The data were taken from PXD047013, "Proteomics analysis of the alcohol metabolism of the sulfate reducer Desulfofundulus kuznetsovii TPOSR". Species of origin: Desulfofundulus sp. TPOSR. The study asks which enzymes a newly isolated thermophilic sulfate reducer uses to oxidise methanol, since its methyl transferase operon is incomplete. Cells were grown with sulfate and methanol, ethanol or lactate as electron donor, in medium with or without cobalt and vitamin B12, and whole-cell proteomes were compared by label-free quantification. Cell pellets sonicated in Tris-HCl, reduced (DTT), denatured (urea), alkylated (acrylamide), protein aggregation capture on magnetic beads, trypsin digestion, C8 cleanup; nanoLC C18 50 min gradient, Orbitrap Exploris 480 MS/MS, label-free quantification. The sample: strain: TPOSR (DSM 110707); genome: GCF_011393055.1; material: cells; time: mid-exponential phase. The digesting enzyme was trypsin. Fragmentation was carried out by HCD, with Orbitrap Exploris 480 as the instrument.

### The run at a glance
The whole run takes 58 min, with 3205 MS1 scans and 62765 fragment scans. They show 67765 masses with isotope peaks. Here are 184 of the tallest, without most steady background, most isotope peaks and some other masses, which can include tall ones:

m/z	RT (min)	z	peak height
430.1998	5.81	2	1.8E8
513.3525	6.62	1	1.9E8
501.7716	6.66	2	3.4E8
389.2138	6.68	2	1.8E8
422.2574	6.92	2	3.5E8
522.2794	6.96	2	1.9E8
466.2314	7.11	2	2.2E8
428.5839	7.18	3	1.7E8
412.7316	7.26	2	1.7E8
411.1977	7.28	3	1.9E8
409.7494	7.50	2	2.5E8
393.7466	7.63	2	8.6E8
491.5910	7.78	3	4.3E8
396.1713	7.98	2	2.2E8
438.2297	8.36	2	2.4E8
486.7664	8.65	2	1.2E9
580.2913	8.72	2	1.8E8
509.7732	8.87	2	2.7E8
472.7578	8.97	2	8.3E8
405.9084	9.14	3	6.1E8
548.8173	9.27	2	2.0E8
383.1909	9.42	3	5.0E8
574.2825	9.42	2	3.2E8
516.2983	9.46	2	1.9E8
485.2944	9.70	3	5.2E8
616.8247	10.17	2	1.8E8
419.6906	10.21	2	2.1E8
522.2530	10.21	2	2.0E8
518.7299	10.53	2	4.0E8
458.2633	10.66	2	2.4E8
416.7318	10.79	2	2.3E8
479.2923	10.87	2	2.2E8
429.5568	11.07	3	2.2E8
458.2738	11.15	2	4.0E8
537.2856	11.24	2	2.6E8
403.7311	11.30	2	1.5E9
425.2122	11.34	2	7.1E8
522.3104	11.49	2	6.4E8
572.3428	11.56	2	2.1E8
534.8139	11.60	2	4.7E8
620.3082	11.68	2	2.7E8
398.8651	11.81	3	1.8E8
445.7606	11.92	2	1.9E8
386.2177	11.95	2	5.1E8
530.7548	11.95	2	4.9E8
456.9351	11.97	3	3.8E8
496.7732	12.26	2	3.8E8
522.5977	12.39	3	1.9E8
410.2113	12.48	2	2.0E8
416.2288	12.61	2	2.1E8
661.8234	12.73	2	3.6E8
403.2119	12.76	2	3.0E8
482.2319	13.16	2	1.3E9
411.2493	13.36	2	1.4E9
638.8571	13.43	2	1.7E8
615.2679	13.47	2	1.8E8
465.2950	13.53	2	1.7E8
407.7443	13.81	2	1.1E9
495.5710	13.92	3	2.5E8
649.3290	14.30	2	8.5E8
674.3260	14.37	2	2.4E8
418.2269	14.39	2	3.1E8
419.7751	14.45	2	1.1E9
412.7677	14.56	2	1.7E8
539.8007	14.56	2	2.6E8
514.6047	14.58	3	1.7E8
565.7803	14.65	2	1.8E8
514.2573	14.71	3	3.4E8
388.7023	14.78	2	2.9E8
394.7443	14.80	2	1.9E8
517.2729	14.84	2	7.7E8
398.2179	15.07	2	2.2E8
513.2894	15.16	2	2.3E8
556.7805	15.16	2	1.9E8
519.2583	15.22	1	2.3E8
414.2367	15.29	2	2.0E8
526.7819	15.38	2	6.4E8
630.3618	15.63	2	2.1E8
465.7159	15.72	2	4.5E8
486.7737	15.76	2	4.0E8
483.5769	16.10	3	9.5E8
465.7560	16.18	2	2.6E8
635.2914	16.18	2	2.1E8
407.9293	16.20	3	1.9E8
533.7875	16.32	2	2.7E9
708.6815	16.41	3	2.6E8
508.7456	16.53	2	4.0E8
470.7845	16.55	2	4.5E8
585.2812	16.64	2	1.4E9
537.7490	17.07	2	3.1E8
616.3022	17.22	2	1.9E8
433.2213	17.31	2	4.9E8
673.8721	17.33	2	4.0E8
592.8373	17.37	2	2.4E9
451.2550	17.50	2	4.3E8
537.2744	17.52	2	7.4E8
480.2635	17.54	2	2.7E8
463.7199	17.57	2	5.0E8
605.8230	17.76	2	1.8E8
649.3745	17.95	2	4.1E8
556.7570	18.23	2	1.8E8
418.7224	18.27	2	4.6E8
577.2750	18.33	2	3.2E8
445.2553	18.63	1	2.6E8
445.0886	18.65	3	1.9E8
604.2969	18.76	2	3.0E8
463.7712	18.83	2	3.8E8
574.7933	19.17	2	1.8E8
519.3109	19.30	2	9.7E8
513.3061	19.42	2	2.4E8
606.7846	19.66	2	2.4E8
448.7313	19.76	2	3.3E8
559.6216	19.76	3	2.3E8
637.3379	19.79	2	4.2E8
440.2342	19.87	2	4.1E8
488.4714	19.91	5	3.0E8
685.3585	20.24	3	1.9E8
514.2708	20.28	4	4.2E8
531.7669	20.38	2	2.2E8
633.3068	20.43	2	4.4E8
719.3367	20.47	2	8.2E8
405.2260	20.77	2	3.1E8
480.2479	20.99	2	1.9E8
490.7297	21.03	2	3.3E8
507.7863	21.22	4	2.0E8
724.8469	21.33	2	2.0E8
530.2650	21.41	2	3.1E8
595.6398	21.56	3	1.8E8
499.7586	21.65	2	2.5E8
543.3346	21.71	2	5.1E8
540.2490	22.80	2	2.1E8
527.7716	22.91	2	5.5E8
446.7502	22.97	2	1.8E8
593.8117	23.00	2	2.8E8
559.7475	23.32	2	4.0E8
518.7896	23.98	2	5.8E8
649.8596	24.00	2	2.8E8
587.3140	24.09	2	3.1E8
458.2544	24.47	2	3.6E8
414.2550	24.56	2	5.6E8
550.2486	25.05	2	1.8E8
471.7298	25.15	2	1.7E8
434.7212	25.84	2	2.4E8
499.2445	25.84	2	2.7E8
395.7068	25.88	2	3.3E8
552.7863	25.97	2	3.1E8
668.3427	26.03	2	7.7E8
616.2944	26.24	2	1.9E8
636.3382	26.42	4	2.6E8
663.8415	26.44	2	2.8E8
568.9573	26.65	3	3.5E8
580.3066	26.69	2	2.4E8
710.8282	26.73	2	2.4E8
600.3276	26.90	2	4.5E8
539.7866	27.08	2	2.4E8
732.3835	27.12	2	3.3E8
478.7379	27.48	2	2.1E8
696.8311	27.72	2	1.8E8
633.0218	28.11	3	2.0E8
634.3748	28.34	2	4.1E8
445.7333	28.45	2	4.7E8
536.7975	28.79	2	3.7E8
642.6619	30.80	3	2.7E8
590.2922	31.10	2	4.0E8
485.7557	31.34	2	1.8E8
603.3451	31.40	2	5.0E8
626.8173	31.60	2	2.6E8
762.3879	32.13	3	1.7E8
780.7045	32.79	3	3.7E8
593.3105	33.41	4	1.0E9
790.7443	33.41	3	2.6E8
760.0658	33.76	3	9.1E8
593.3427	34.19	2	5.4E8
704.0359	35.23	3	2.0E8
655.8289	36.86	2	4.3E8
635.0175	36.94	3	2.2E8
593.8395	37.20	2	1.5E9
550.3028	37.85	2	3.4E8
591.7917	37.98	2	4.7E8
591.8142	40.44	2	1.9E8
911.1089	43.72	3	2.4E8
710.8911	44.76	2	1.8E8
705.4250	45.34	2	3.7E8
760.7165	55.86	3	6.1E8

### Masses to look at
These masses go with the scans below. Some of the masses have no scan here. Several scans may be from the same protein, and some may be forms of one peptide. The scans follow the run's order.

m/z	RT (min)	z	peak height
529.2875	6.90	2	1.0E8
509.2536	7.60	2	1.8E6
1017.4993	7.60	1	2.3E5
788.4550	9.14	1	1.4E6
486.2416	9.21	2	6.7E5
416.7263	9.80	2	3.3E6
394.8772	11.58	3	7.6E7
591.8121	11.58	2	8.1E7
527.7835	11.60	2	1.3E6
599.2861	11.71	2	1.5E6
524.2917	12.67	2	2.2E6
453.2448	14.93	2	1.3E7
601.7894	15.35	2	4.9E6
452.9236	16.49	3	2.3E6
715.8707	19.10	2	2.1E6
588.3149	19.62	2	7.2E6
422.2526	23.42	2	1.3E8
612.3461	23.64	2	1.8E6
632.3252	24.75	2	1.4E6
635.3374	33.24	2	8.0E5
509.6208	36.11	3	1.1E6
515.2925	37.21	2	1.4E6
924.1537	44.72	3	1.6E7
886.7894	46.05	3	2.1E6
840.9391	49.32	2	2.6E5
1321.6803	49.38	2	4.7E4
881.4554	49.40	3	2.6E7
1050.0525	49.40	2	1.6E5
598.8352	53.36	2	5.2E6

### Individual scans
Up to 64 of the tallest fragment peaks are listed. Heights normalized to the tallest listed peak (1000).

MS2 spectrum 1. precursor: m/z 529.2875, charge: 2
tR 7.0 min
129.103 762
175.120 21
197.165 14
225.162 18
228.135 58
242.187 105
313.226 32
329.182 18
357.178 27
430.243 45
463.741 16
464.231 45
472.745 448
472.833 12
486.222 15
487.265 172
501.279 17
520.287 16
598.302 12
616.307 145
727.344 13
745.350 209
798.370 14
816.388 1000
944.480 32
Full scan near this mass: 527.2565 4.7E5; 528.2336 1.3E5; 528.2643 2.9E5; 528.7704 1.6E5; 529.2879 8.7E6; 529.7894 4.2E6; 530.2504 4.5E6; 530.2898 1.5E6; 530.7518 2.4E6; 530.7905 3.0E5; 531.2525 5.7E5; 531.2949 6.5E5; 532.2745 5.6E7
Peaks accounted for: 175.120 y1 +R | 430.243 y4 +PAS | 487.265 y5 +G | 616.307 y6 +E | 745.350 y7 +E | 816.388 y8 +A | 944.480 y9 +K | 472.745 y9++ | 242.187 b2 +IK | 313.226 b3 +A | 598.302 y6-H2O | 727.344 y7-H2O | 798.370 y8-H2O | 463.741 y9-H2O++ | 464.231 y9-NH3++ | 225.162 b2-NH3 | 520.287 parent-H2O++ | 329.182 int(KAE)
Match: IKAEEGPASR, 99%

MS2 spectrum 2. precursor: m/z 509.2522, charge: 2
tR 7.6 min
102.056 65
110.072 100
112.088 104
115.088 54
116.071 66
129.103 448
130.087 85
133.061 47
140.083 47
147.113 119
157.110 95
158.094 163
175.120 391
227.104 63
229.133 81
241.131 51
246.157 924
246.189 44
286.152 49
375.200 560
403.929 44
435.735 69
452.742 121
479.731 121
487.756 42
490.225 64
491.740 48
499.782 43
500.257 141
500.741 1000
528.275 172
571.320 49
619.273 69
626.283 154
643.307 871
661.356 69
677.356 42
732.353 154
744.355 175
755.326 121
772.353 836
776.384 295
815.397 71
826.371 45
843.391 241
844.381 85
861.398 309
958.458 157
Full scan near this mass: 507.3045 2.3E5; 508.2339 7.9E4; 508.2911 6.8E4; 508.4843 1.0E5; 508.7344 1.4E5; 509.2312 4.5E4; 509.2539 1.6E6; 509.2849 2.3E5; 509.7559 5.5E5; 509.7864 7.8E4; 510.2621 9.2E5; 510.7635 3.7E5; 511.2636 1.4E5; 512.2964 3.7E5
Peaks accounted for: 175.120 y1 +R | 246.157 y2 +A | 375.200 y3 +E | 490.225 y4 +D | 619.273 y5 +E | 732.353 y6 +L | 861.398 y7 +E | 286.152 b2 +RE | 528.275 b4 +LE | 643.307 b5 +D | 772.353 b6 +E | 843.391 b7 +A | 157.110 y1-H2O | 158.094 y1-NH3 | 229.133 y2-NH3 | 844.381 y7-NH3 | 626.283 b5-NH3 | 755.326 b6-NH3 | 826.371 b7-NH3 | 744.355 a6 | 815.397 a7 | 500.741 parent-NH3++ | 102.056 imm. E | 112.088 imm. R-NH3
Match: RELEDEAR, 99%

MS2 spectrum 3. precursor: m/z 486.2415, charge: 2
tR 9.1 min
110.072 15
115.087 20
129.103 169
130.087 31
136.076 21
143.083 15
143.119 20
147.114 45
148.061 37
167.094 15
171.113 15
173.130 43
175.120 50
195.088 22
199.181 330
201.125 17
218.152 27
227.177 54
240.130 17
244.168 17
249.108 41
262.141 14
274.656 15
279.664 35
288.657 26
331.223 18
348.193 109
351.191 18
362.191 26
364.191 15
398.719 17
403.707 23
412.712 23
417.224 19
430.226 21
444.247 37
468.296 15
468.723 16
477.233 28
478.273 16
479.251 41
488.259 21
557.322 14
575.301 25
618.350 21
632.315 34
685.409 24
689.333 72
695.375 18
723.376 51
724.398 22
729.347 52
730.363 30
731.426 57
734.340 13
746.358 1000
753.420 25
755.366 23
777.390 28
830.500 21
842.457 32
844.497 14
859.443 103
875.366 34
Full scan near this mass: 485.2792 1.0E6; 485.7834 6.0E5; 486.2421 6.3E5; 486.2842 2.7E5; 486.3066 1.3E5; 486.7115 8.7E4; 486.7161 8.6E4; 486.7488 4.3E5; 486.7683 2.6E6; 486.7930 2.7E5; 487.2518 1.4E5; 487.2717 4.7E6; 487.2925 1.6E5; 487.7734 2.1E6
Peaks accounted for: 148.061 y1 +E | 249.108 y2 +T | 777.390 y6 | 195.088 b2 +GH | 351.191 b3 +R | 479.251 b4 +Q | 240.130 b4++ | 288.657 b5++ +P | 723.376 b6 +F | 362.191 b6++ | 412.712 b7++ +T | 403.707 b7-H2O++ | 167.094 a2 | 695.375 a6 | 477.233 parent-H2O++ | 110.072 imm. H
Match: GHRQPFTE, 70%

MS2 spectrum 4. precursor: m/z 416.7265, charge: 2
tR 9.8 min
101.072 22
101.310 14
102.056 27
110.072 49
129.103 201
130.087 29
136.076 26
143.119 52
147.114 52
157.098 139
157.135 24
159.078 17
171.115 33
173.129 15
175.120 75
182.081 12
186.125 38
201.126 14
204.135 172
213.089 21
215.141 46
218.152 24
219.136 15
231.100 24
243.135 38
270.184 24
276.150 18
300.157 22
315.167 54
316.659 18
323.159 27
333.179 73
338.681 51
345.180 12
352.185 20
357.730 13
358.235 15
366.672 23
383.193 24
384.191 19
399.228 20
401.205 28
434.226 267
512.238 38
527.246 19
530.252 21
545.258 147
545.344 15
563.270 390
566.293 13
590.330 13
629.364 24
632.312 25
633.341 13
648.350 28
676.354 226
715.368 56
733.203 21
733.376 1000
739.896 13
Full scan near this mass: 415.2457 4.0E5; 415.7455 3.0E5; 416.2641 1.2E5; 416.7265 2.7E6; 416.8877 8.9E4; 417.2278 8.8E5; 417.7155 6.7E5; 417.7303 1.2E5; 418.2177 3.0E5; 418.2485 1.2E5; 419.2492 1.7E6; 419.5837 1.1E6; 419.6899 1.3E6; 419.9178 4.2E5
Peaks accounted for: 147.114 y1 +K | 204.135 y2 +G | 333.179 y3 +E | 434.226 y4 +T | 563.270 y5 +E | 676.354 y6 +I | 338.681 y6++ | 733.376 y7 +G | 157.098 b2 +VG | 270.184 b3 +I | 399.228 b4 +E | 130.087 y1-NH3 | 186.125 y2-H2O | 315.167 y3-H2O | 545.258 y5-H2O | 715.368 y7-H2O | 129.103 a2 | 143.119 int(GI-CO) | 171.115 int(GI) | 213.089 int(ET-H2O) | 215.141 int(IE-CO) | 231.100 int(ET) | 243.135 int(IE) | 300.157 int(GIE) | 401.205 int(GIET) | 102.056 imm. E
Match: VGIETEGK, 99%

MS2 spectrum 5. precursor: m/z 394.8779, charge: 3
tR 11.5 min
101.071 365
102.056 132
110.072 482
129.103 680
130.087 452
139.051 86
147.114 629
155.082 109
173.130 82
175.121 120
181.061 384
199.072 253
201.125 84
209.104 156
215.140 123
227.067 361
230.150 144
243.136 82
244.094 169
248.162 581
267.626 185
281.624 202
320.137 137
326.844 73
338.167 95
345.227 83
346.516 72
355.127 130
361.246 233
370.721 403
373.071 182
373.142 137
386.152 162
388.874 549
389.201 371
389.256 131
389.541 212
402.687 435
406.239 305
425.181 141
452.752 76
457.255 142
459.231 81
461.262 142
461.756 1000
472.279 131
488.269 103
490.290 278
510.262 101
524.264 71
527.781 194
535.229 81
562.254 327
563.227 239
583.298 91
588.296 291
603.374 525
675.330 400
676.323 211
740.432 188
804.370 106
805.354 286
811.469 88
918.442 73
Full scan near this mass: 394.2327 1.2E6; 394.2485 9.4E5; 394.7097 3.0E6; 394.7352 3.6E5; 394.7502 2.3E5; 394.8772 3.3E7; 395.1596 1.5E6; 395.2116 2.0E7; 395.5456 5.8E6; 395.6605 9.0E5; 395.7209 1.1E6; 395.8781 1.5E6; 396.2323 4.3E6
Peaks accounted for: 147.114 y1 +K | 248.162 y2 +T | 361.246 y3 +I | 490.290 y4 +E | 603.374 y5 +L | 740.432 y6 +H | 370.721 y6++ | 811.469 y7 +A | 406.239 y7++ | 527.781 y9++ +DQ | 244.094 b2 +QD | 129.103 y1-H2O | 130.087 y1-NH3 | 230.150 y2-H2O | 472.279 y4-H2O | 461.262 y8-H2O++ | 461.756 y8-NH3++ | 227.067 b2-NH3 | 355.127 b3-NH3 | 425.181 b4-H2O | 563.227 b5-NH3 | 281.624 b5-H2O++ | 675.330 b6-H2O | 338.167 b6-H2O++ | 804.370 b7-H2O | 805.354 b7-NH3 | 402.687 b7-H2O++ | 918.442 b8-NH3 | 459.231 b8-H2O++ | 101.071 a1 | 388.874 parent-H2O+++ | 389.201 parent-NH3+++ | 209.104 int(AH) | 215.140 int(IT) | 243.136 int(LE) | 102.056 imm. E | 110.072 imm. H
Match: QDQAHLEITK, 99%

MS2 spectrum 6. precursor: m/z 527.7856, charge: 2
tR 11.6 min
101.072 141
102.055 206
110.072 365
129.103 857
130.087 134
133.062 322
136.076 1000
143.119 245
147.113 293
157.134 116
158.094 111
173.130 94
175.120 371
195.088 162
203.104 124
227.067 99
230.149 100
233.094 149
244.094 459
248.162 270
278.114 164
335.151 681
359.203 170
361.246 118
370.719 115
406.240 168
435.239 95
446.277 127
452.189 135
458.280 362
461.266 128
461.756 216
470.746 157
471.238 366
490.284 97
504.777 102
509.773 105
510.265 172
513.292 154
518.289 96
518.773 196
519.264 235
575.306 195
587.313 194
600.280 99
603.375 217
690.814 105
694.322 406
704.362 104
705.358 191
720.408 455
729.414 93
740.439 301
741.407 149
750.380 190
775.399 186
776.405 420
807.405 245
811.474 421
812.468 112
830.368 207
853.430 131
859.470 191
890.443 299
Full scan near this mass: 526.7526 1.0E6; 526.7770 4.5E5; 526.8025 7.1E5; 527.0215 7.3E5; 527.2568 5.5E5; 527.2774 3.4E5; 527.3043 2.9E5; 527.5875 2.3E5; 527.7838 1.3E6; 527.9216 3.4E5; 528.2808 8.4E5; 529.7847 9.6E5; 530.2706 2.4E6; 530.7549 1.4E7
Compared with scan 5, this peptide measures about 128.06 Da lighter. The two peak together, so the shorter may have broken off the longer in the ion source. The peaks in common include scan 5's y2, y3, y4, y5, y6, y6++, y7 and y7++.
Peaks accounted for: 147.113 y1 +K | 248.162 y2 +T | 361.246 y3 +I | 490.284 y4 +E | 603.375 y5 +L | 740.439 y6 +H | 370.719 y6++ | 811.474 y7 +A | 406.240 y7++ | 244.094 b2 +DQ | 452.189 b4 +AH | 694.322 b6 +LE | 807.405 b7 +I | 129.103 y1-H2O | 130.087 y1-NH3 | 230.149 y2-H2O | 461.266 y8-H2O++ | 461.756 y8-NH3++ | 227.067 b2-NH3 | 890.443 b8-H2O | 518.773 parent-H2O++ | 519.264 parent-NH3++ | 101.072 imm. Q | 102.055 imm. E | 110.072 imm. H
Match: DQAHLEITK, 99%

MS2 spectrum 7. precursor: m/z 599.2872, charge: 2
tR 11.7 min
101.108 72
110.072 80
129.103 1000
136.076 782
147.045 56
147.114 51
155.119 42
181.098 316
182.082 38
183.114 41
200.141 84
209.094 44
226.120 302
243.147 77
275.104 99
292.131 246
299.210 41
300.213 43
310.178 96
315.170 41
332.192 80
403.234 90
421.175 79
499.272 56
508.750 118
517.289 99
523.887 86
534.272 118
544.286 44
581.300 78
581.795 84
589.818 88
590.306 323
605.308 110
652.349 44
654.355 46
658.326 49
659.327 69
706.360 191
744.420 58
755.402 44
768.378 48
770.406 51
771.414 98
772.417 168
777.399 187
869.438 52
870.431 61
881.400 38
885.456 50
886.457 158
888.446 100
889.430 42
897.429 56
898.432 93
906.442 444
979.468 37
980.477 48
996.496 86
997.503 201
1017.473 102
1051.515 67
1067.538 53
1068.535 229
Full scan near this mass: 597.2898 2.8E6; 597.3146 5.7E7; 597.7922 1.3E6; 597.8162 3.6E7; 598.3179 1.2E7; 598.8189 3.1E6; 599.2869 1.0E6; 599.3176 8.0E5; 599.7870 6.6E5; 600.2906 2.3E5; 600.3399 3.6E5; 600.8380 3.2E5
Peaks accounted for: 147.114 y1 +K | 332.192 y3 +NA | 403.234 y4 +A | 534.272 y5 +M | 605.308 y6 +A | 706.360 y7 +T | 777.399 y8 +A | 906.442 y9 +E | 292.131 b2 +YQ | 421.175 b3 +E | 129.103 y1-H2O | 200.141 y2-H2O | 315.170 y3-NH3 | 1017.473 y10-NH3 | 508.750 y10-H2O++ | 275.104 b2-NH3 | 101.108 imm. K | 136.076 imm. Y
Match: YQEATAMANAK, 99%

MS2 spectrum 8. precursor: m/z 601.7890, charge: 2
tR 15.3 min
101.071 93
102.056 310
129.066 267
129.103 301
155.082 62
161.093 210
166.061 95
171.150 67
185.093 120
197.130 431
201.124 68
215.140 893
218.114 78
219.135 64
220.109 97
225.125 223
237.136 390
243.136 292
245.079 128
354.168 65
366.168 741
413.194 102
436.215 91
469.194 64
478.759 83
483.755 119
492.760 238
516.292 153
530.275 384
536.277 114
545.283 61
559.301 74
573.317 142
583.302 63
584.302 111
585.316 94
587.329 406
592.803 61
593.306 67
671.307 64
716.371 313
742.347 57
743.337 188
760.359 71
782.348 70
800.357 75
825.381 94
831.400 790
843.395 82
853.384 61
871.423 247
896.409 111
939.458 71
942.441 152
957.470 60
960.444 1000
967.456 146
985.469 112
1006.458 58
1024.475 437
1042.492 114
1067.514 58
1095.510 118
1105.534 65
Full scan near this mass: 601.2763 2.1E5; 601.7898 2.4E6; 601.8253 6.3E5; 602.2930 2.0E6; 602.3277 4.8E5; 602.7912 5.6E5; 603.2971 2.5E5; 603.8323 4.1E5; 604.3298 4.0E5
Peaks accounted for: 161.093 y2 +AA | 218.114 y3 +G | 516.292 y6 +RAA | 587.329 y7 +A | 716.371 y8 +E | 831.400 y9 +D | 960.444 y10 +E | 243.136 b2 +EL | 843.395 b7 | 985.469 b9 +AA | 1042.492 b10 +G | 942.441 y10-H2O | 225.125 b2-H2O | 354.168 b3-H2O | 469.194 b4-H2O | 825.381 b7-H2O | 413.194 b7-H2O++ | 896.409 b8-H2O | 967.456 b9-H2O | 1024.475 b10-H2O | 1095.510 b11-H2O | 102.056 a1 | 215.140 a2 | 957.470 a9 | 101.071 int(AG-CO) | 129.066 int(AG) | 245.079 int(ED)
Match: ELEDEARAAGAA, 99%

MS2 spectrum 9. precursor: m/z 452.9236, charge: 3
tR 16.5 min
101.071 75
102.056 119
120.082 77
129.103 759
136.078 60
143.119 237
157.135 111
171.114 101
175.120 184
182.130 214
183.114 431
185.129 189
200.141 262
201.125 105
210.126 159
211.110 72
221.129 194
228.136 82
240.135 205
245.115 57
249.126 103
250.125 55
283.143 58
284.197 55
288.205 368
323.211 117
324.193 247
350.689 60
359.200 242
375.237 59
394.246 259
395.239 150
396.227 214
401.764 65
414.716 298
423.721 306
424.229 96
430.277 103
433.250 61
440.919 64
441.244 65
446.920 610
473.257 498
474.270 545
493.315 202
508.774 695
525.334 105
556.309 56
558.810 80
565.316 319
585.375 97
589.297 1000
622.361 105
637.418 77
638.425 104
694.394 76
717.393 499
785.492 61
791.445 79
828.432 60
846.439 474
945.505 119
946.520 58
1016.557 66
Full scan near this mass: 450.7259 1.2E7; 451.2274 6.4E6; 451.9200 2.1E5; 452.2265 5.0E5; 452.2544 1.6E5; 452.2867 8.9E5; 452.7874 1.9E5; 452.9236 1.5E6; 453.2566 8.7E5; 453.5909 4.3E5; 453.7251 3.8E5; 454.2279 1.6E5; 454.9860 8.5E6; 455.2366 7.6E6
Peaks accounted for: 175.120 y1 +R | 288.205 y2 +L | 474.270 y4 +GE | 589.297 y5 +D | 717.393 y6 +K | 359.200 y6++ | 846.439 y7 +E | 423.721 y7++ | 945.505 y8 +V | 473.257 y8++ | 508.774 y9++ +A | 565.316 y10++ +L | 228.136 b2 +QV | 350.689 y6-NH3++ | 828.432 y7-H2O | 414.716 y7-H2O++ | 556.309 y10-H2O++ | 210.126 b2-H2O | 211.110 b2-NH3 | 323.211 b3-H2O | 324.193 b3-NH3 | 394.246 b4-H2O | 493.315 b5-H2O | 622.361 b6-H2O | 433.250 b8-H2O++ | 101.071 a1 | 200.141 a2 | 446.920 parent-H2O+++ | 143.119 int(AV-CO) | 157.135 int(LA-CO) | 171.114 int(AV) | 185.129 int(LA) | 284.197 int(VLA) | 102.056 imm. E
Match: QVLAVEKDGELR, 99%

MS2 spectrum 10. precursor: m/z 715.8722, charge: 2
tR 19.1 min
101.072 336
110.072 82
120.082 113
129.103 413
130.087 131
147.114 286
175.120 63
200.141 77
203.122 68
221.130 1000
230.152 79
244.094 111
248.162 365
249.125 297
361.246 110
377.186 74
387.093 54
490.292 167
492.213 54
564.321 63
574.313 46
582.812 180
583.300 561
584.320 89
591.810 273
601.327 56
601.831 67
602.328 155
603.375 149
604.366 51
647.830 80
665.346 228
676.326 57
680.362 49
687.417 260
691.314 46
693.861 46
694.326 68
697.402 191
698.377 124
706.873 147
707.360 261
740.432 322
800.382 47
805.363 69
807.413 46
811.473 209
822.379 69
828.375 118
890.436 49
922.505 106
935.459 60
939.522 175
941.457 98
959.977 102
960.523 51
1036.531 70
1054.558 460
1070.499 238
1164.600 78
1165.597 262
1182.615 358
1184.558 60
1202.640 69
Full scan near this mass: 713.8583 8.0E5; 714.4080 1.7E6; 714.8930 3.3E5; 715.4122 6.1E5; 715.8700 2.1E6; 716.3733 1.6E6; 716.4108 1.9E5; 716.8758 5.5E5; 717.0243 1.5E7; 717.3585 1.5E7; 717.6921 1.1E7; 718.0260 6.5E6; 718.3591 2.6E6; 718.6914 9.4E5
Against scan 5, this peptide measures about 248.12 Da heavier. The peaks in common include that scan's y1, y2, y3, y4, y5, y6 and y7. Shifted by that mass: that scan's b2 to 492.213 (b4 here).
Peaks accounted for: 147.114 y1 +K | 248.162 y2 +T | 361.246 y3 +I | 490.292 y4 +E | 603.375 y5 +L | 740.432 y6 +H | 811.473 y7 +A | 939.522 y8 +Q | 1054.558 y9 +D | 1182.615 y10 +Q | 591.810 y10++ | 665.346 y11++ +F | 249.125 b2 +TF | 377.186 b3 +Q | 492.213 b4 +D | 691.314 b6 +QA | 828.375 b7 +H | 941.457 b8 +L | 1070.499 b9 +E | 129.103 y1-H2O | 130.087 y1-NH3 | 230.152 y2-H2O | 922.505 y8-NH3 | 1036.531 y9-H2O | 1164.600 y10-H2O | 1165.597 y10-NH3 | 582.812 y10-H2O++ | 583.300 y10-NH3++ | 221.130 a2 | 706.873 parent-H2O++ | 707.360 parent-NH3++ | 244.094 int(QD) | 101.072 imm. Q | 110.072 imm. H | 120.082 imm. F
Match: TFQDQAHLEITK, 99%

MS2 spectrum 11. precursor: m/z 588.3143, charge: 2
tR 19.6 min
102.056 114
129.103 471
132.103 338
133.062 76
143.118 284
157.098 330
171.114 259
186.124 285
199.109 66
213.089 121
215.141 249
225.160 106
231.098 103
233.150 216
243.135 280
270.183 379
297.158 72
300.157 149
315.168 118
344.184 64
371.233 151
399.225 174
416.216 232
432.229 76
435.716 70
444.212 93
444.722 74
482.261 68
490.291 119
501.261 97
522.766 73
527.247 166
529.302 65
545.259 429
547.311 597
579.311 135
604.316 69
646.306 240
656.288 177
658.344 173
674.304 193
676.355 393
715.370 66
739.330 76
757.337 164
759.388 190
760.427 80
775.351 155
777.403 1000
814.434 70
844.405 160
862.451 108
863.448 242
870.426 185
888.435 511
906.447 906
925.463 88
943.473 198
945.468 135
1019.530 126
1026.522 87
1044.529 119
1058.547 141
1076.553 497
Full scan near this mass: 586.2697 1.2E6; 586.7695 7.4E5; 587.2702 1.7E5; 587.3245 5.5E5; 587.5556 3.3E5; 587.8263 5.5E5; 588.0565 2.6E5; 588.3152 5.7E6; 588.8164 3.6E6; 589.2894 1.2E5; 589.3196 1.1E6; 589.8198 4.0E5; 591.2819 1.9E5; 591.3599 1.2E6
Compared with scan 4, this peptide measures about 343.18 Da heavier. The peaks in common include that scan's b2, b3 and b4. Shifted by that mass: that scan's y1 to 490.291 (y4 here), y2 to 547.311 (y5 here), y3 to 676.355 (y6 here), y4 to 777.403 (y7 here), y5 to 906.447 (y8 here).
Peaks accounted for: 132.103 y1 +L | 233.150 y2 +T | 490.291 y4 +KE | 547.311 y5 +G | 676.355 y6 +E | 777.403 y7 +T | 906.447 y8 +E | 1019.530 y9 +I | 1076.553 y10 +G | 157.098 b2 +VG | 270.183 b3 +I | 399.225 b4 +E | 814.434 b8 | 943.473 b9 +E | 1044.529 b10 +T | 522.766 b10++ | 215.141 y2-H2O | 344.184 y3-H2O | 529.302 y5-H2O | 658.344 y6-H2O | 759.388 y7-H2O | 888.435 y8-H2O | 444.722 y8-H2O++ | 501.261 y9-H2O++ | 1058.547 y10-H2O | 482.261 b5-H2O | 925.463 b9-H2O | 1026.522 b10-H2O | 129.103 a2 | 371.233 a4 | 579.311 parent-H2O++ | 143.118 int(GI-CO) | 171.114 int(GI) | 186.124 int(GK) | 213.089 int(ET-H2O) | 231.098 int(ET) | 243.135 int(IE) | 297.158 int(EGK-H2O) | 300.157 int(GIE) | 315.168 int(EGK) | 416.216 int(TEGK) | 444.212 int(EGKE) | 102.056 imm. E
Match: VGIETEGKETL, 99%

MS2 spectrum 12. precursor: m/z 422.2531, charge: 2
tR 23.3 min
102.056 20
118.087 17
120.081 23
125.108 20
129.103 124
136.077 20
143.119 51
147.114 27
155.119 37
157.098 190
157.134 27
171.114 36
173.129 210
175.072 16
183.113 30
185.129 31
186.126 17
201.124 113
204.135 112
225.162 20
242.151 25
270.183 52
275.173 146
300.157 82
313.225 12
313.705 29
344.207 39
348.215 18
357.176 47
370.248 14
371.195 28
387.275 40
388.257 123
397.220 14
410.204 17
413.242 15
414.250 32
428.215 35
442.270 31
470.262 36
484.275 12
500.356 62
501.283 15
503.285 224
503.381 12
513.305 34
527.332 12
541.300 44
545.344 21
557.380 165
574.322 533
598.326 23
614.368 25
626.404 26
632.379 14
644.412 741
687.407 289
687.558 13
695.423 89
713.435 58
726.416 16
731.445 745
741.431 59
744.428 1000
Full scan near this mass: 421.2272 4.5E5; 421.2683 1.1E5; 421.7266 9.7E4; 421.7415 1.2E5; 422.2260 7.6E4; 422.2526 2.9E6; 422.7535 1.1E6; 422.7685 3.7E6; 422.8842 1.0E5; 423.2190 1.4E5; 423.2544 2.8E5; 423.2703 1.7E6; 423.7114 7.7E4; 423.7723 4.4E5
Peaks accounted for: 147.114 y1 +K | 204.135 y2 +G | 275.173 y3 +A | 388.257 y4 +L | 503.285 y5 +D | 574.322 y6 +A | 687.407 y7 +L | 344.207 y7++ | 744.428 y8 +G | 157.098 b2 +VG | 270.183 b3 +L | 186.126 y2-H2O | 370.248 y4-H2O | 726.416 y8-H2O | 129.103 a2 | 143.119 int(GL-CO) | 157.134 int(LA-CO) | 171.114 int(GL) | 185.129 int(LA) | 242.151 int(GLA) | 300.157 int(LAD) | 357.176 int(GLAD) | 371.195 int(ADLA) | 413.242 int(LADL)
Match: VGLADLAGK, 99%

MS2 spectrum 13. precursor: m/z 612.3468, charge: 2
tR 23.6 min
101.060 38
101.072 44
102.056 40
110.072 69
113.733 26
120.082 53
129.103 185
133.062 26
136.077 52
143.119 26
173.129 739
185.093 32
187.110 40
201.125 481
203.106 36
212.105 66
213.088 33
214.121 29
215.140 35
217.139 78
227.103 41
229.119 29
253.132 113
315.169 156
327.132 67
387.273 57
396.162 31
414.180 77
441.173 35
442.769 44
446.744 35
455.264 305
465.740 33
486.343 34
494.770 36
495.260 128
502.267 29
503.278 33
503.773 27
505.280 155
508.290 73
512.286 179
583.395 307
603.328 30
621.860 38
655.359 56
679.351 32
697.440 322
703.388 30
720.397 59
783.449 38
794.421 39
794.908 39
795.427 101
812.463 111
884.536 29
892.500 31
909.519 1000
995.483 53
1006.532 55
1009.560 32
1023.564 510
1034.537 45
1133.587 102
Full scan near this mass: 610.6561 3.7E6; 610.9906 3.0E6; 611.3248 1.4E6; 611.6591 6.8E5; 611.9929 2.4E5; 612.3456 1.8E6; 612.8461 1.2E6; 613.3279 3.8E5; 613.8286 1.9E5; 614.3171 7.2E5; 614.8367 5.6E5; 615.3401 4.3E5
Peaks accounted for: 387.273 y3 +RVL | 486.343 y4 +V | 583.395 y5 +P | 697.440 y6 +N | 812.463 y7 +D | 909.519 y8 +P | 455.264 y8++ | 1023.564 y9 +N | 512.286 y9++ | 201.125 b2 +TV | 315.169 b3 +N | 892.500 y8-NH3 | 1006.532 y9-NH3 | 503.278 y9-H2O++ | 503.773 y9-NH3++ | 173.129 a2 | 185.093 int(PD-CO) | 212.105 int(NP) | 213.088 int(PD) | 214.121 int(VN) | 327.132 int(NPD) | 441.173 int(NPDN) | 679.351 int(PDNPVR)
Match: TVNPDNPVRVL, 99%

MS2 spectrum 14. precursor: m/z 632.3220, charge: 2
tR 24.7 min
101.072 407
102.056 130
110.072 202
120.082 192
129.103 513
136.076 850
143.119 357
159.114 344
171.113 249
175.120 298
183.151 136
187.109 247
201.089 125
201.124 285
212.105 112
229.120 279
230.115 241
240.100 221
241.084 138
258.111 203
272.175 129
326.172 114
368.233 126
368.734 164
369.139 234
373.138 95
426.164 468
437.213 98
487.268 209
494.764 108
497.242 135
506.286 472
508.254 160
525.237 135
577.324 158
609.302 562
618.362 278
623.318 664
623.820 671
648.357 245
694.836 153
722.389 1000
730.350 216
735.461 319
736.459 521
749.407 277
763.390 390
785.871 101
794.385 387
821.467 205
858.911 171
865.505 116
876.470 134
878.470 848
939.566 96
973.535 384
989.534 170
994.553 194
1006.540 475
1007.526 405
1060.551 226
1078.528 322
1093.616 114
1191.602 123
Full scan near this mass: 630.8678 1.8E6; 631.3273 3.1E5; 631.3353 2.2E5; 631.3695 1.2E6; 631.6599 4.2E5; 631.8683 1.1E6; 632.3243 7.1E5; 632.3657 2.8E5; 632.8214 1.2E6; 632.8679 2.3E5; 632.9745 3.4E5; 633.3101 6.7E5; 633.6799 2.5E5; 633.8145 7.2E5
Peaks accounted for: 175.120 y1 +R | 437.213 y3 +FD | 508.254 y4 +A | 609.302 y5 +T | 722.389 y6 +I | 821.467 y7 +V | 878.470 y8 +G | 1006.540 y9 +Q | 258.111 b2 +QE | 494.764 y9-H2O++ | 240.100 b2-H2O | 241.084 b2-NH3 | 369.139 b3-NH3 | 426.164 b4-NH3 | 525.237 b5-NH3 | 101.072 a1 | 230.115 a2 | 623.318 parent-H2O++ | 623.820 parent-NH3++ | 102.056 imm. E | 120.082 imm. F
Match: QEQGVITAFDR, 99%

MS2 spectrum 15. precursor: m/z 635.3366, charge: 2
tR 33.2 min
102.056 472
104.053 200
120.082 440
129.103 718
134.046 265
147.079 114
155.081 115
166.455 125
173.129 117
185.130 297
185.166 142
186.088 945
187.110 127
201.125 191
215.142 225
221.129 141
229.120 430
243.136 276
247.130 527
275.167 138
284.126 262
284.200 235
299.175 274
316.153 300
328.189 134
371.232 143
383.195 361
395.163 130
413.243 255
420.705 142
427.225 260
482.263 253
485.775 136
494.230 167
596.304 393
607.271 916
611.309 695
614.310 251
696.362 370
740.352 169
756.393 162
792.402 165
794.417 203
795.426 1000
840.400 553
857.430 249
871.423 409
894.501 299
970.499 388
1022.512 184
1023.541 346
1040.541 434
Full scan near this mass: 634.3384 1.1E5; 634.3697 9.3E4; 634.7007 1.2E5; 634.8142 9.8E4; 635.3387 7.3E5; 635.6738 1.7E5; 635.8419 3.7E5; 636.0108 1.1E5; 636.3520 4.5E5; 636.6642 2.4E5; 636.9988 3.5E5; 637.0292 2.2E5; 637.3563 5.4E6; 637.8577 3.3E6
Peaks accounted for: 134.046 y1 +D | 247.130 y2 +I | 857.430 y8 | 185.130 b2 +LA | 284.200 b3 +V | 413.243 b4 +E | 696.362 b7 +PGE | 795.426 b8 +V | 894.501 b9 +V | 1023.541 b10 +E | 229.120 y2-H2O | 284.126 int(EPG) | 328.189 int(EVV) | 383.195 int(VEPG) | 482.263 int(PGEVV) | 611.309 int(PGEVVE) | 102.056 imm. E
Match: LAVEPGEVVEID, 99%

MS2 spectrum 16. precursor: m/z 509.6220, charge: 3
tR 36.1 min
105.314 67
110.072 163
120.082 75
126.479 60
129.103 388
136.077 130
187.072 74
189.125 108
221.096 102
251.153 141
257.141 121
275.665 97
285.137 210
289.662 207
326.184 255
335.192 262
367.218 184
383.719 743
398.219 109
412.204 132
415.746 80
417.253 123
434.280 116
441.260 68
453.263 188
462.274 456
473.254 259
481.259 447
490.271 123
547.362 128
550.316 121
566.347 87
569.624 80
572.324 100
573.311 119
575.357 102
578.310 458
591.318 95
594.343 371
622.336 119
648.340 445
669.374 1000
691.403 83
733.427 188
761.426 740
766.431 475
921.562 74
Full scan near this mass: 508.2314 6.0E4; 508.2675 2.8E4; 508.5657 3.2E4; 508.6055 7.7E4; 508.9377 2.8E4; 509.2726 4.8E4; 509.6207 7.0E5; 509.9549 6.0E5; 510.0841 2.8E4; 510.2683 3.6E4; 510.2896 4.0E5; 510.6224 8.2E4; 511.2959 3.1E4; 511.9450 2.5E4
Peaks accounted for: 189.125 y2 +IG | 326.184 y3 +H | 473.254 y4 +F | 572.324 y5 +V | 669.374 y6 +P | 335.192 y6++ | 766.431 y7 +P | 383.719 y7++ | 187.072 b2 +AD | 591.318 b5 +LKY | 648.340 b6 +G | 761.426 b7 +L | 573.311 b5-H2O | 733.427 a7 | 221.096 int(YG) | 251.153 int(HI) | 257.141 int(FH-CO) | 285.137 int(FH) | 398.219 int(FHI) | 462.274 int(LKYG) | 481.259 int(PVFH) | 578.310 int(PPVFH) | 594.343 int(PVFHI) | 110.072 imm. H | 120.082 imm. F | 136.077 imm. Y
Match: ADLKYGLPPVFHIG, 99%

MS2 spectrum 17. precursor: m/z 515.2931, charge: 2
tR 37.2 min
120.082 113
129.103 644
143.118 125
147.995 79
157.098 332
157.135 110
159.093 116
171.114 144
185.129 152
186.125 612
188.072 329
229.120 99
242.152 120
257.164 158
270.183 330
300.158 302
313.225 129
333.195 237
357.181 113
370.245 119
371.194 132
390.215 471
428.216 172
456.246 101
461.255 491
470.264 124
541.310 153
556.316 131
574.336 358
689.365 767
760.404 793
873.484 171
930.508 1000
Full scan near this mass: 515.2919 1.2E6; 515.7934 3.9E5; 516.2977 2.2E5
Against scan 12, this peptide measures about 186.08 Da heavier. The peaks in common include scan 12's b2 and b3. Moved by the same mass: scan 12's y1 to 333.195 (y2 here), y2 to 390.215 (y3 here), y3 to 461.255 (y4 here), y4 to 574.336 (y5 here), y5 to 689.365 (y6 here).
Peaks accounted for: 333.195 y2 +KW | 390.215 y3 +G | 461.255 y4 +A | 574.336 y5 +L | 689.365 y6 +D | 760.404 y7 +A | 873.484 y8 +L | 930.508 y9 +G | 157.098 b2 +VG | 270.183 b3 +L | 456.246 b5 +AD | 129.103 a2 | 143.118 int(GL-CO) | 157.135 int(LA-CO) | 171.114 int(GL) | 185.129 int(LA) | 186.125 int(GK) | 229.120 int(DL) | 242.152 int(GLA) | 257.164 int(AGK) | 300.158 int(LAD) | 357.181 int(GLAD) | 370.245 int(LAGK) | 371.194 int(ADLA) | 159.093 imm. W
Match: VGLADLAGKW, 99%

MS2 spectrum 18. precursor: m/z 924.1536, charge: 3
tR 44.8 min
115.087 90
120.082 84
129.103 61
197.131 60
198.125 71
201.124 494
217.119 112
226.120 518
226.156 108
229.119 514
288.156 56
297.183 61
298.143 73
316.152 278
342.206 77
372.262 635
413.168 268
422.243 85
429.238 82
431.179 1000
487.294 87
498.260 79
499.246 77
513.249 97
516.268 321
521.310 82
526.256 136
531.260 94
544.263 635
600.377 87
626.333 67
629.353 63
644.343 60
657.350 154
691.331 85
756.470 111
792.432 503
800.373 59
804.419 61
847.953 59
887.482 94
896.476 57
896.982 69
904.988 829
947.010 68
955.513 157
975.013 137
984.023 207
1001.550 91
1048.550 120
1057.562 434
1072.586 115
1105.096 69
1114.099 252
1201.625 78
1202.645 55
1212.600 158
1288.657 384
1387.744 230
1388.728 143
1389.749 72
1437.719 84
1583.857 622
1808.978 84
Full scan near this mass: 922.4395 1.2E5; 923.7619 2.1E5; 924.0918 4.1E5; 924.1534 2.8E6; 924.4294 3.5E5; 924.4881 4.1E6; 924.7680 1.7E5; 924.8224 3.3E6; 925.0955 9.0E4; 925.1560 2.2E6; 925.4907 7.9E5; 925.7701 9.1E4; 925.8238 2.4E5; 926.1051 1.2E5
Peaks accounted for: 372.262 y3 +PKK | 487.294 y4 +D | 600.377 y5 +L | 756.470 y7 +GV | 1001.550 y9 +NM | 1072.586 y10 +A | 1201.625 y11 +E | 1288.657 y12 +S | 1387.744 y13 +V | 1583.857 y15 +PV | 792.432 y15++ | 1808.978 y17 +PQ | 904.988 y17++ | 955.513 y18++ +T | 984.023 y19++ +G | 1057.562 y20++ +F | 1114.099 y21++ +I | 229.119 b2 +DL | 316.152 b3 +S | 431.179 b4 +D | 544.263 b5 +I | 657.350 b6 +I | 804.419 b7 +F | 129.103 y1-H2O | 847.953 y16-NH3++ | 896.476 y17-NH3++ | 975.013 y19-H2O++ | 1048.550 y20-H2O++ | 1105.096 y21-H2O++ | 298.143 b3-H2O | 413.168 b4-H2O | 526.256 b5-H2O | 201.124 a2 | 288.156 a3 | 516.268 a5 | 629.353 a6 | 197.131 int(PV) | 198.125 int(PQ-CO) | 226.120 int(PQ) | 226.156 int(PK) | 342.206 int(DII) | 422.243 int(PQPV) | 429.238 int(LSDI) | 521.310 int(PQPVV) | 120.082 imm. F | 896.982 y17-NH3++ iso1
Match: DLSDIIFGTPQPVVSEANMGVLDPKK, 99%

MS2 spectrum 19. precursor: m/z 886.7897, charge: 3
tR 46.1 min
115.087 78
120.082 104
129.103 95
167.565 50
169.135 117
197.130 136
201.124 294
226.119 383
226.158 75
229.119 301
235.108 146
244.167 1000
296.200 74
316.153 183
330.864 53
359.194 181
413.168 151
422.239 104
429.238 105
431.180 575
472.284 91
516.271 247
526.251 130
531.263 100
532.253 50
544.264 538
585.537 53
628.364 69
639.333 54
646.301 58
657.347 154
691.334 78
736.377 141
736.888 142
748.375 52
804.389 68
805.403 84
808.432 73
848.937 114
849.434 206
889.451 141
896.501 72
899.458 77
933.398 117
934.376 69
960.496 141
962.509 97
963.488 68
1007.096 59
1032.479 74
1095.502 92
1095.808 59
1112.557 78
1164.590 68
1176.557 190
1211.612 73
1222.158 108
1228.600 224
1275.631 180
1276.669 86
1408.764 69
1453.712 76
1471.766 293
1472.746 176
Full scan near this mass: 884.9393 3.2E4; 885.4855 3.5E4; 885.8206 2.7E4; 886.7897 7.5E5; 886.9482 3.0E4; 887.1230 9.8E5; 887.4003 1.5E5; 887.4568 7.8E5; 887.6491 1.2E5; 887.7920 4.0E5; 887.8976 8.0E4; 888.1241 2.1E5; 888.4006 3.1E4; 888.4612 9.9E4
Compared with scan 18, the neutral mass is about 112.09 Da lighter. Shared peaks include that scan's b2, b3, b4, b5 and b6. Moved by the same mass: scan 18's y9 to 889.451 (y8 here), y10 to 960.496 (y9 here), y12 to 1176.557 (y11 here), y13 to 1275.631 (y12 here), y15 to 1471.766 (y14 here).
Peaks accounted for: 244.167 y2 +PK | 359.194 y3 +D | 472.284 y4 +L | 628.364 y6 +GV | 889.451 y8 +NM[+15.9949] | 960.496 y9 +A | 1176.557 y11 +SE | 1275.631 y12 +V | 1471.766 y14 +PV | 736.377 y14++ | 848.937 y16++ +PQ | 899.458 y17++ +T | 229.119 b2 +DL | 316.153 b3 +S | 431.180 b4 +D | 544.264 b5 +I | 657.347 b6 +I | 129.103 y1-H2O | 226.158 y2-H2O | 1112.557 y11-CH4SO | 413.168 b4-H2O | 526.251 b5-H2O | 639.333 b6-H2O | 201.124 a2 | 516.271 a5 | 169.135 int(PV-CO) | 197.130 int(PV) | 226.119 int(PQ) | 296.200 int(PVV) | 422.239 int(PQPV) | 429.238 int(LSDI) | 120.082 imm. F | 849.434 y16++ iso1
Match: DLSDIIFGTPQPVVSEANM[+15.9949]GVLDPK, 99%

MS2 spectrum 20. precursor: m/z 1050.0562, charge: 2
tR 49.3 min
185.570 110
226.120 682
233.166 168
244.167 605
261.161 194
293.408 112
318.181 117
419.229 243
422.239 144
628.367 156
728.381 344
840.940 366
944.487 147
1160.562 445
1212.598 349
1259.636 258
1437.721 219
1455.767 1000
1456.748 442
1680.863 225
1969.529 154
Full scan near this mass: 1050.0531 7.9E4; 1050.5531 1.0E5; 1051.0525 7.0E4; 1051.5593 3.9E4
Peaks accounted for: 244.167 y2 +PK | 628.367 y6 | 944.487 y9 +ANM | 1160.562 y11 +SE | 1259.636 y12 +V | 1455.767 y14 +PV | 728.381 y14++ | 1680.863 y16 +PQ | 840.940 y16++ | 261.161 b2 +IF | 318.181 b3 +G | 419.229 b4 +T | 233.166 a2 | 226.120 int(PQ) | 422.239 int(PQPV)
Match: IFGTPQPVVSEANMGVLDPK, 90%

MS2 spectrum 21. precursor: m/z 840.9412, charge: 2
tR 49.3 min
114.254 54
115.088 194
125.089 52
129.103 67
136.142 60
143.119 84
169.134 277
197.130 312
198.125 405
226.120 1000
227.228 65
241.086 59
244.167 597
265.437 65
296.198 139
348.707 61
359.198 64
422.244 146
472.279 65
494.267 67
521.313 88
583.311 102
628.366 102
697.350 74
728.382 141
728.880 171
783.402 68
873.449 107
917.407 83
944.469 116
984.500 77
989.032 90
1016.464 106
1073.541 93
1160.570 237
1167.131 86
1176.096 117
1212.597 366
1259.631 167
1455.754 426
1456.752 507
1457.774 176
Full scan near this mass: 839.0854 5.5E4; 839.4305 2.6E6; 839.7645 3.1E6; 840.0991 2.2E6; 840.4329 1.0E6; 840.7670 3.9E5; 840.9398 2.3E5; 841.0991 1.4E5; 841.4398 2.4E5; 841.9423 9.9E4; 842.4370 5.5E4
Against scan 20, this peptide measures about 418.23 Da lighter. Shared peaks include scan 20's y2, y6, y9, y11, y12, y14 and y14++.
Peaks accounted for: 244.167 y2 +PK | 359.198 y3 +D | 472.279 y4 +L | 628.366 y6 +GV | 873.449 y8 +NM | 944.469 y9 +A | 1073.541 y10 +E | 1160.570 y11 +S | 1259.631 y12 +V | 1455.754 y14 +PV | 728.382 y14++ | 226.120 b2 +PQ | 422.244 b4 +PV | 521.313 b5 +V | 129.103 y1-H2O | 783.402 y15-H2O++ | 198.125 a2 | 169.134 int(PV-CO) | 197.130 int(PV) | 296.198 int(PVV) | 583.311 int(PVVSEA) | 728.880 y14++ iso1 | 1456.752 y14 iso1
Match: PQPVVSEANMGVLDPK, 99%

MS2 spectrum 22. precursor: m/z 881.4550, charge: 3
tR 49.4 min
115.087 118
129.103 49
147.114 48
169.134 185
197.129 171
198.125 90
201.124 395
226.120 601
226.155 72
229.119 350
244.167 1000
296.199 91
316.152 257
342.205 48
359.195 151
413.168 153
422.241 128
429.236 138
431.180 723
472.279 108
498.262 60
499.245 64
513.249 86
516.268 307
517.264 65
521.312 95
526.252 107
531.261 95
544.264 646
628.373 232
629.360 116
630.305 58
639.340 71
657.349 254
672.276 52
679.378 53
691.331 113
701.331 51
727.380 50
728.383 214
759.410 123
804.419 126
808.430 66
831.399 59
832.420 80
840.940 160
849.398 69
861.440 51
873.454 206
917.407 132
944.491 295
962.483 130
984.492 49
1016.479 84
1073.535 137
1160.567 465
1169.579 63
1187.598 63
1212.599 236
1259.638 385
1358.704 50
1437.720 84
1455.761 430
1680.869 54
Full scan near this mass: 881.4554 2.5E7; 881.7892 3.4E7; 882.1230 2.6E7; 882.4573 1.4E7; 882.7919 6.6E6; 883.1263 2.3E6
Compared with scan 19, the neutral mass is about 16.00 Da lighter. Shared peaks include scan 19's b3, b4, b5, b6, y2, y3, y4 and y6. Moved by the same mass: that scan's y8 to 873.454, y9 to 944.491, y11 to 1160.567, y12 to 1259.638, y14 to 1455.761.
Peaks accounted for: 147.114 y1 +K | 244.167 y2 +P | 359.195 y3 +D | 472.279 y4 +L | 628.373 y6 +GV | 759.410 y7 +M | 873.454 y8 +N | 944.491 y9 +A | 1073.535 y10 +E | 1160.567 y11 +S | 1259.638 y12 +V | 1358.704 y13 +V | 1455.761 y14 +P | 728.383 y14++ | 1680.869 y16 +PQ | 840.940 y16++ | 229.119 b2 +DL | 316.152 b3 +S | 431.180 b4 +D | 544.264 b5 +I | 657.349 b6 +I | 804.419 b7 +F | 861.440 b8 +G | 962.483 b9 +T | 1187.598 b11 +PQ | 129.103 y1-H2O | 226.155 y2-H2O | 832.420 y16-NH3++ | 413.168 b4-H2O | 526.252 b5-H2O | 639.340 b6-H2O | 1169.579 b11-H2O | 201.124 a2 | 516.268 a5 | 169.134 int(PV-CO) | 197.129 int(PV) | 198.125 int(PQ-CO) | 226.120 int(PQ) | 296.199 int(PVV) | 342.205 int(DII) | 422.241 int(PQPV) | 429.236 int(LSDI) | 521.312 int(PQPVV)
Match: DLSDIIFGTPQPVVSEANMGVLDPK, 99%

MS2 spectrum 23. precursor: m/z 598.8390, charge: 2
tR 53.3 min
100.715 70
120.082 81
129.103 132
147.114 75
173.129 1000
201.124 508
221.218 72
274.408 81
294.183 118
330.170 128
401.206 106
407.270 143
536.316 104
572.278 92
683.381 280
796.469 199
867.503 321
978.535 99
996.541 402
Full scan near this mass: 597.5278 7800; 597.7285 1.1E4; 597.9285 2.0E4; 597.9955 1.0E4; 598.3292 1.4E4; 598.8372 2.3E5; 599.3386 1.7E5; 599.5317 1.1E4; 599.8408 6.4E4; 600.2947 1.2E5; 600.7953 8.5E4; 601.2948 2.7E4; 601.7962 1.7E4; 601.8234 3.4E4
Peaks accounted for: 147.114 y1 +K | 294.183 y2 +F | 407.270 y3 +L | 536.316 y4 +E | 683.381 y5 +F | 796.469 y6 +I | 867.503 y7 +A | 996.541 y8 +E | 201.124 b2 +SL | 330.170 b3 +E | 401.206 b4 +A | 129.103 y1-H2O | 978.535 y8-H2O | 173.129 a2 | 120.082 imm. F
Match: SLEAIFELFK, 90%

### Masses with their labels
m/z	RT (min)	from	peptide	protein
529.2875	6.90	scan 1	IKAEEGPASR	Carbon monoxide dehydrogenase (A0A1M6DNC7)
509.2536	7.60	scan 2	RELEDEAR	Carbon monoxide dehydrogenase (A0A1M6DNC7)
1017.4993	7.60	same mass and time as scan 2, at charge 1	RELEDEAR	Carbon monoxide dehydrogenase (A0A1M6DNC7)
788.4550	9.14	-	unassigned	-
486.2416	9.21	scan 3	GHRQPFTE (uncertain)	rplU, if the peptide is right
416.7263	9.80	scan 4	VGIETEGK	Carbon monoxide dehydrogenase (A0A1M6DNC7)
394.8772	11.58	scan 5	QDQAHLEITK	Carbon monoxide dehydrogenase (A0A1M6DNC7)
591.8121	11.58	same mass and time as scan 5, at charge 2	QDQAHLEITK	Carbon monoxide dehydrogenase (A0A1M6DNC7)
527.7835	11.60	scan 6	DQAHLEITK	Carbon monoxide dehydrogenase (A0A1M6DNC7)
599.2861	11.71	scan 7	YQEATAMANAK	Carbon monoxide dehydrogenase (A0A1M6DNC7)
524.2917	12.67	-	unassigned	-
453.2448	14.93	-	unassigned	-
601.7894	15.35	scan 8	ELEDEARAAGAA	Carbon monoxide dehydrogenase (A0A1M6DNC7)
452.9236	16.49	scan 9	QVLAVEKDGELR	rplU
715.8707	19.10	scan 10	TFQDQAHLEITK	Carbon monoxide dehydrogenase (A0A1M6DNC7)
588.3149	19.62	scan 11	VGIETEGKETL	Carbon monoxide dehydrogenase (A0A1M6DNC7)
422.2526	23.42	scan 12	VGLADLAGK	Carbon monoxide dehydrogenase (A0A1M6DNC7)
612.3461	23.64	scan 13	TVNPDNPVRVL	Carbon monoxide dehydrogenase (A0A1M6DNC7)
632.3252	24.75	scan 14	QEQGVITAFDR	Carbon monoxide dehydrogenase (A0A1M6DNC7)
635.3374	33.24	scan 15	LAVEPGEVVEID	rplU
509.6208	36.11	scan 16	ADLKYGLPPVFHIG	Carbon monoxide dehydrogenase (A0A1M6DNC7)
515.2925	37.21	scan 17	VGLADLAGKW	Carbon monoxide dehydrogenase (A0A1M6DNC7)
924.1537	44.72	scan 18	DLSDIIFGTPQPVVSEANMGVLDPKK	Carbon monoxide dehydrogenase (A0A1M6DNC7)
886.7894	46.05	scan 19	DLSDIIFGTPQPVVSEANM[+15.9949]GVLDPK	Carbon monoxide dehydrogenase (A0A1M6DNC7)
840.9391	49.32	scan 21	PQPVVSEANMGVLDPK	Carbon monoxide dehydrogenase (A0A1M6DNC7)
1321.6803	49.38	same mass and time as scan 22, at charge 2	DLSDIIFGTPQPVVSEANMGVLDPK	Carbon monoxide dehydrogenase (A0A1M6DNC7)
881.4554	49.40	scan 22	DLSDIIFGTPQPVVSEANMGVLDPK	Carbon monoxide dehydrogenase (A0A1M6DNC7)
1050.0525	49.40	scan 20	IFGTPQPVVSEANMGVLDPK	Carbon monoxide dehydrogenase (A0A1M6DNC7)
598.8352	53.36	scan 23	SLEAIFELFK	Carbon monoxide dehydrogenase (A0A1M6DNC7)

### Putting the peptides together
- Scans 1, 2, 4, 5, 6, 7, 8, 10, 11, 12, 13, 14, 16, 17, 18, 19, 20, 21, 22 and 23: 19 peptides of Carbon monoxide dehydrogenase (SAMN02745219_00981, A0A1M6DNC7, Desulfofundulus thermosubterraneus). These scans cover residues 42-52, 79-88, 151-161, 238-247, 251-276, 297-309, 389-399, 431-451, 474-485 and 534-547 of its 673 residues.
- Scans 9 and 15: 2 peptides of Large ribosomal subunit protein bL21 (rplU, A0A1M6FIA6, Desulfofundulus thermosubterraneus). These scans cover residues 25-48 of its 103 residues. Scan 3 may belong here too.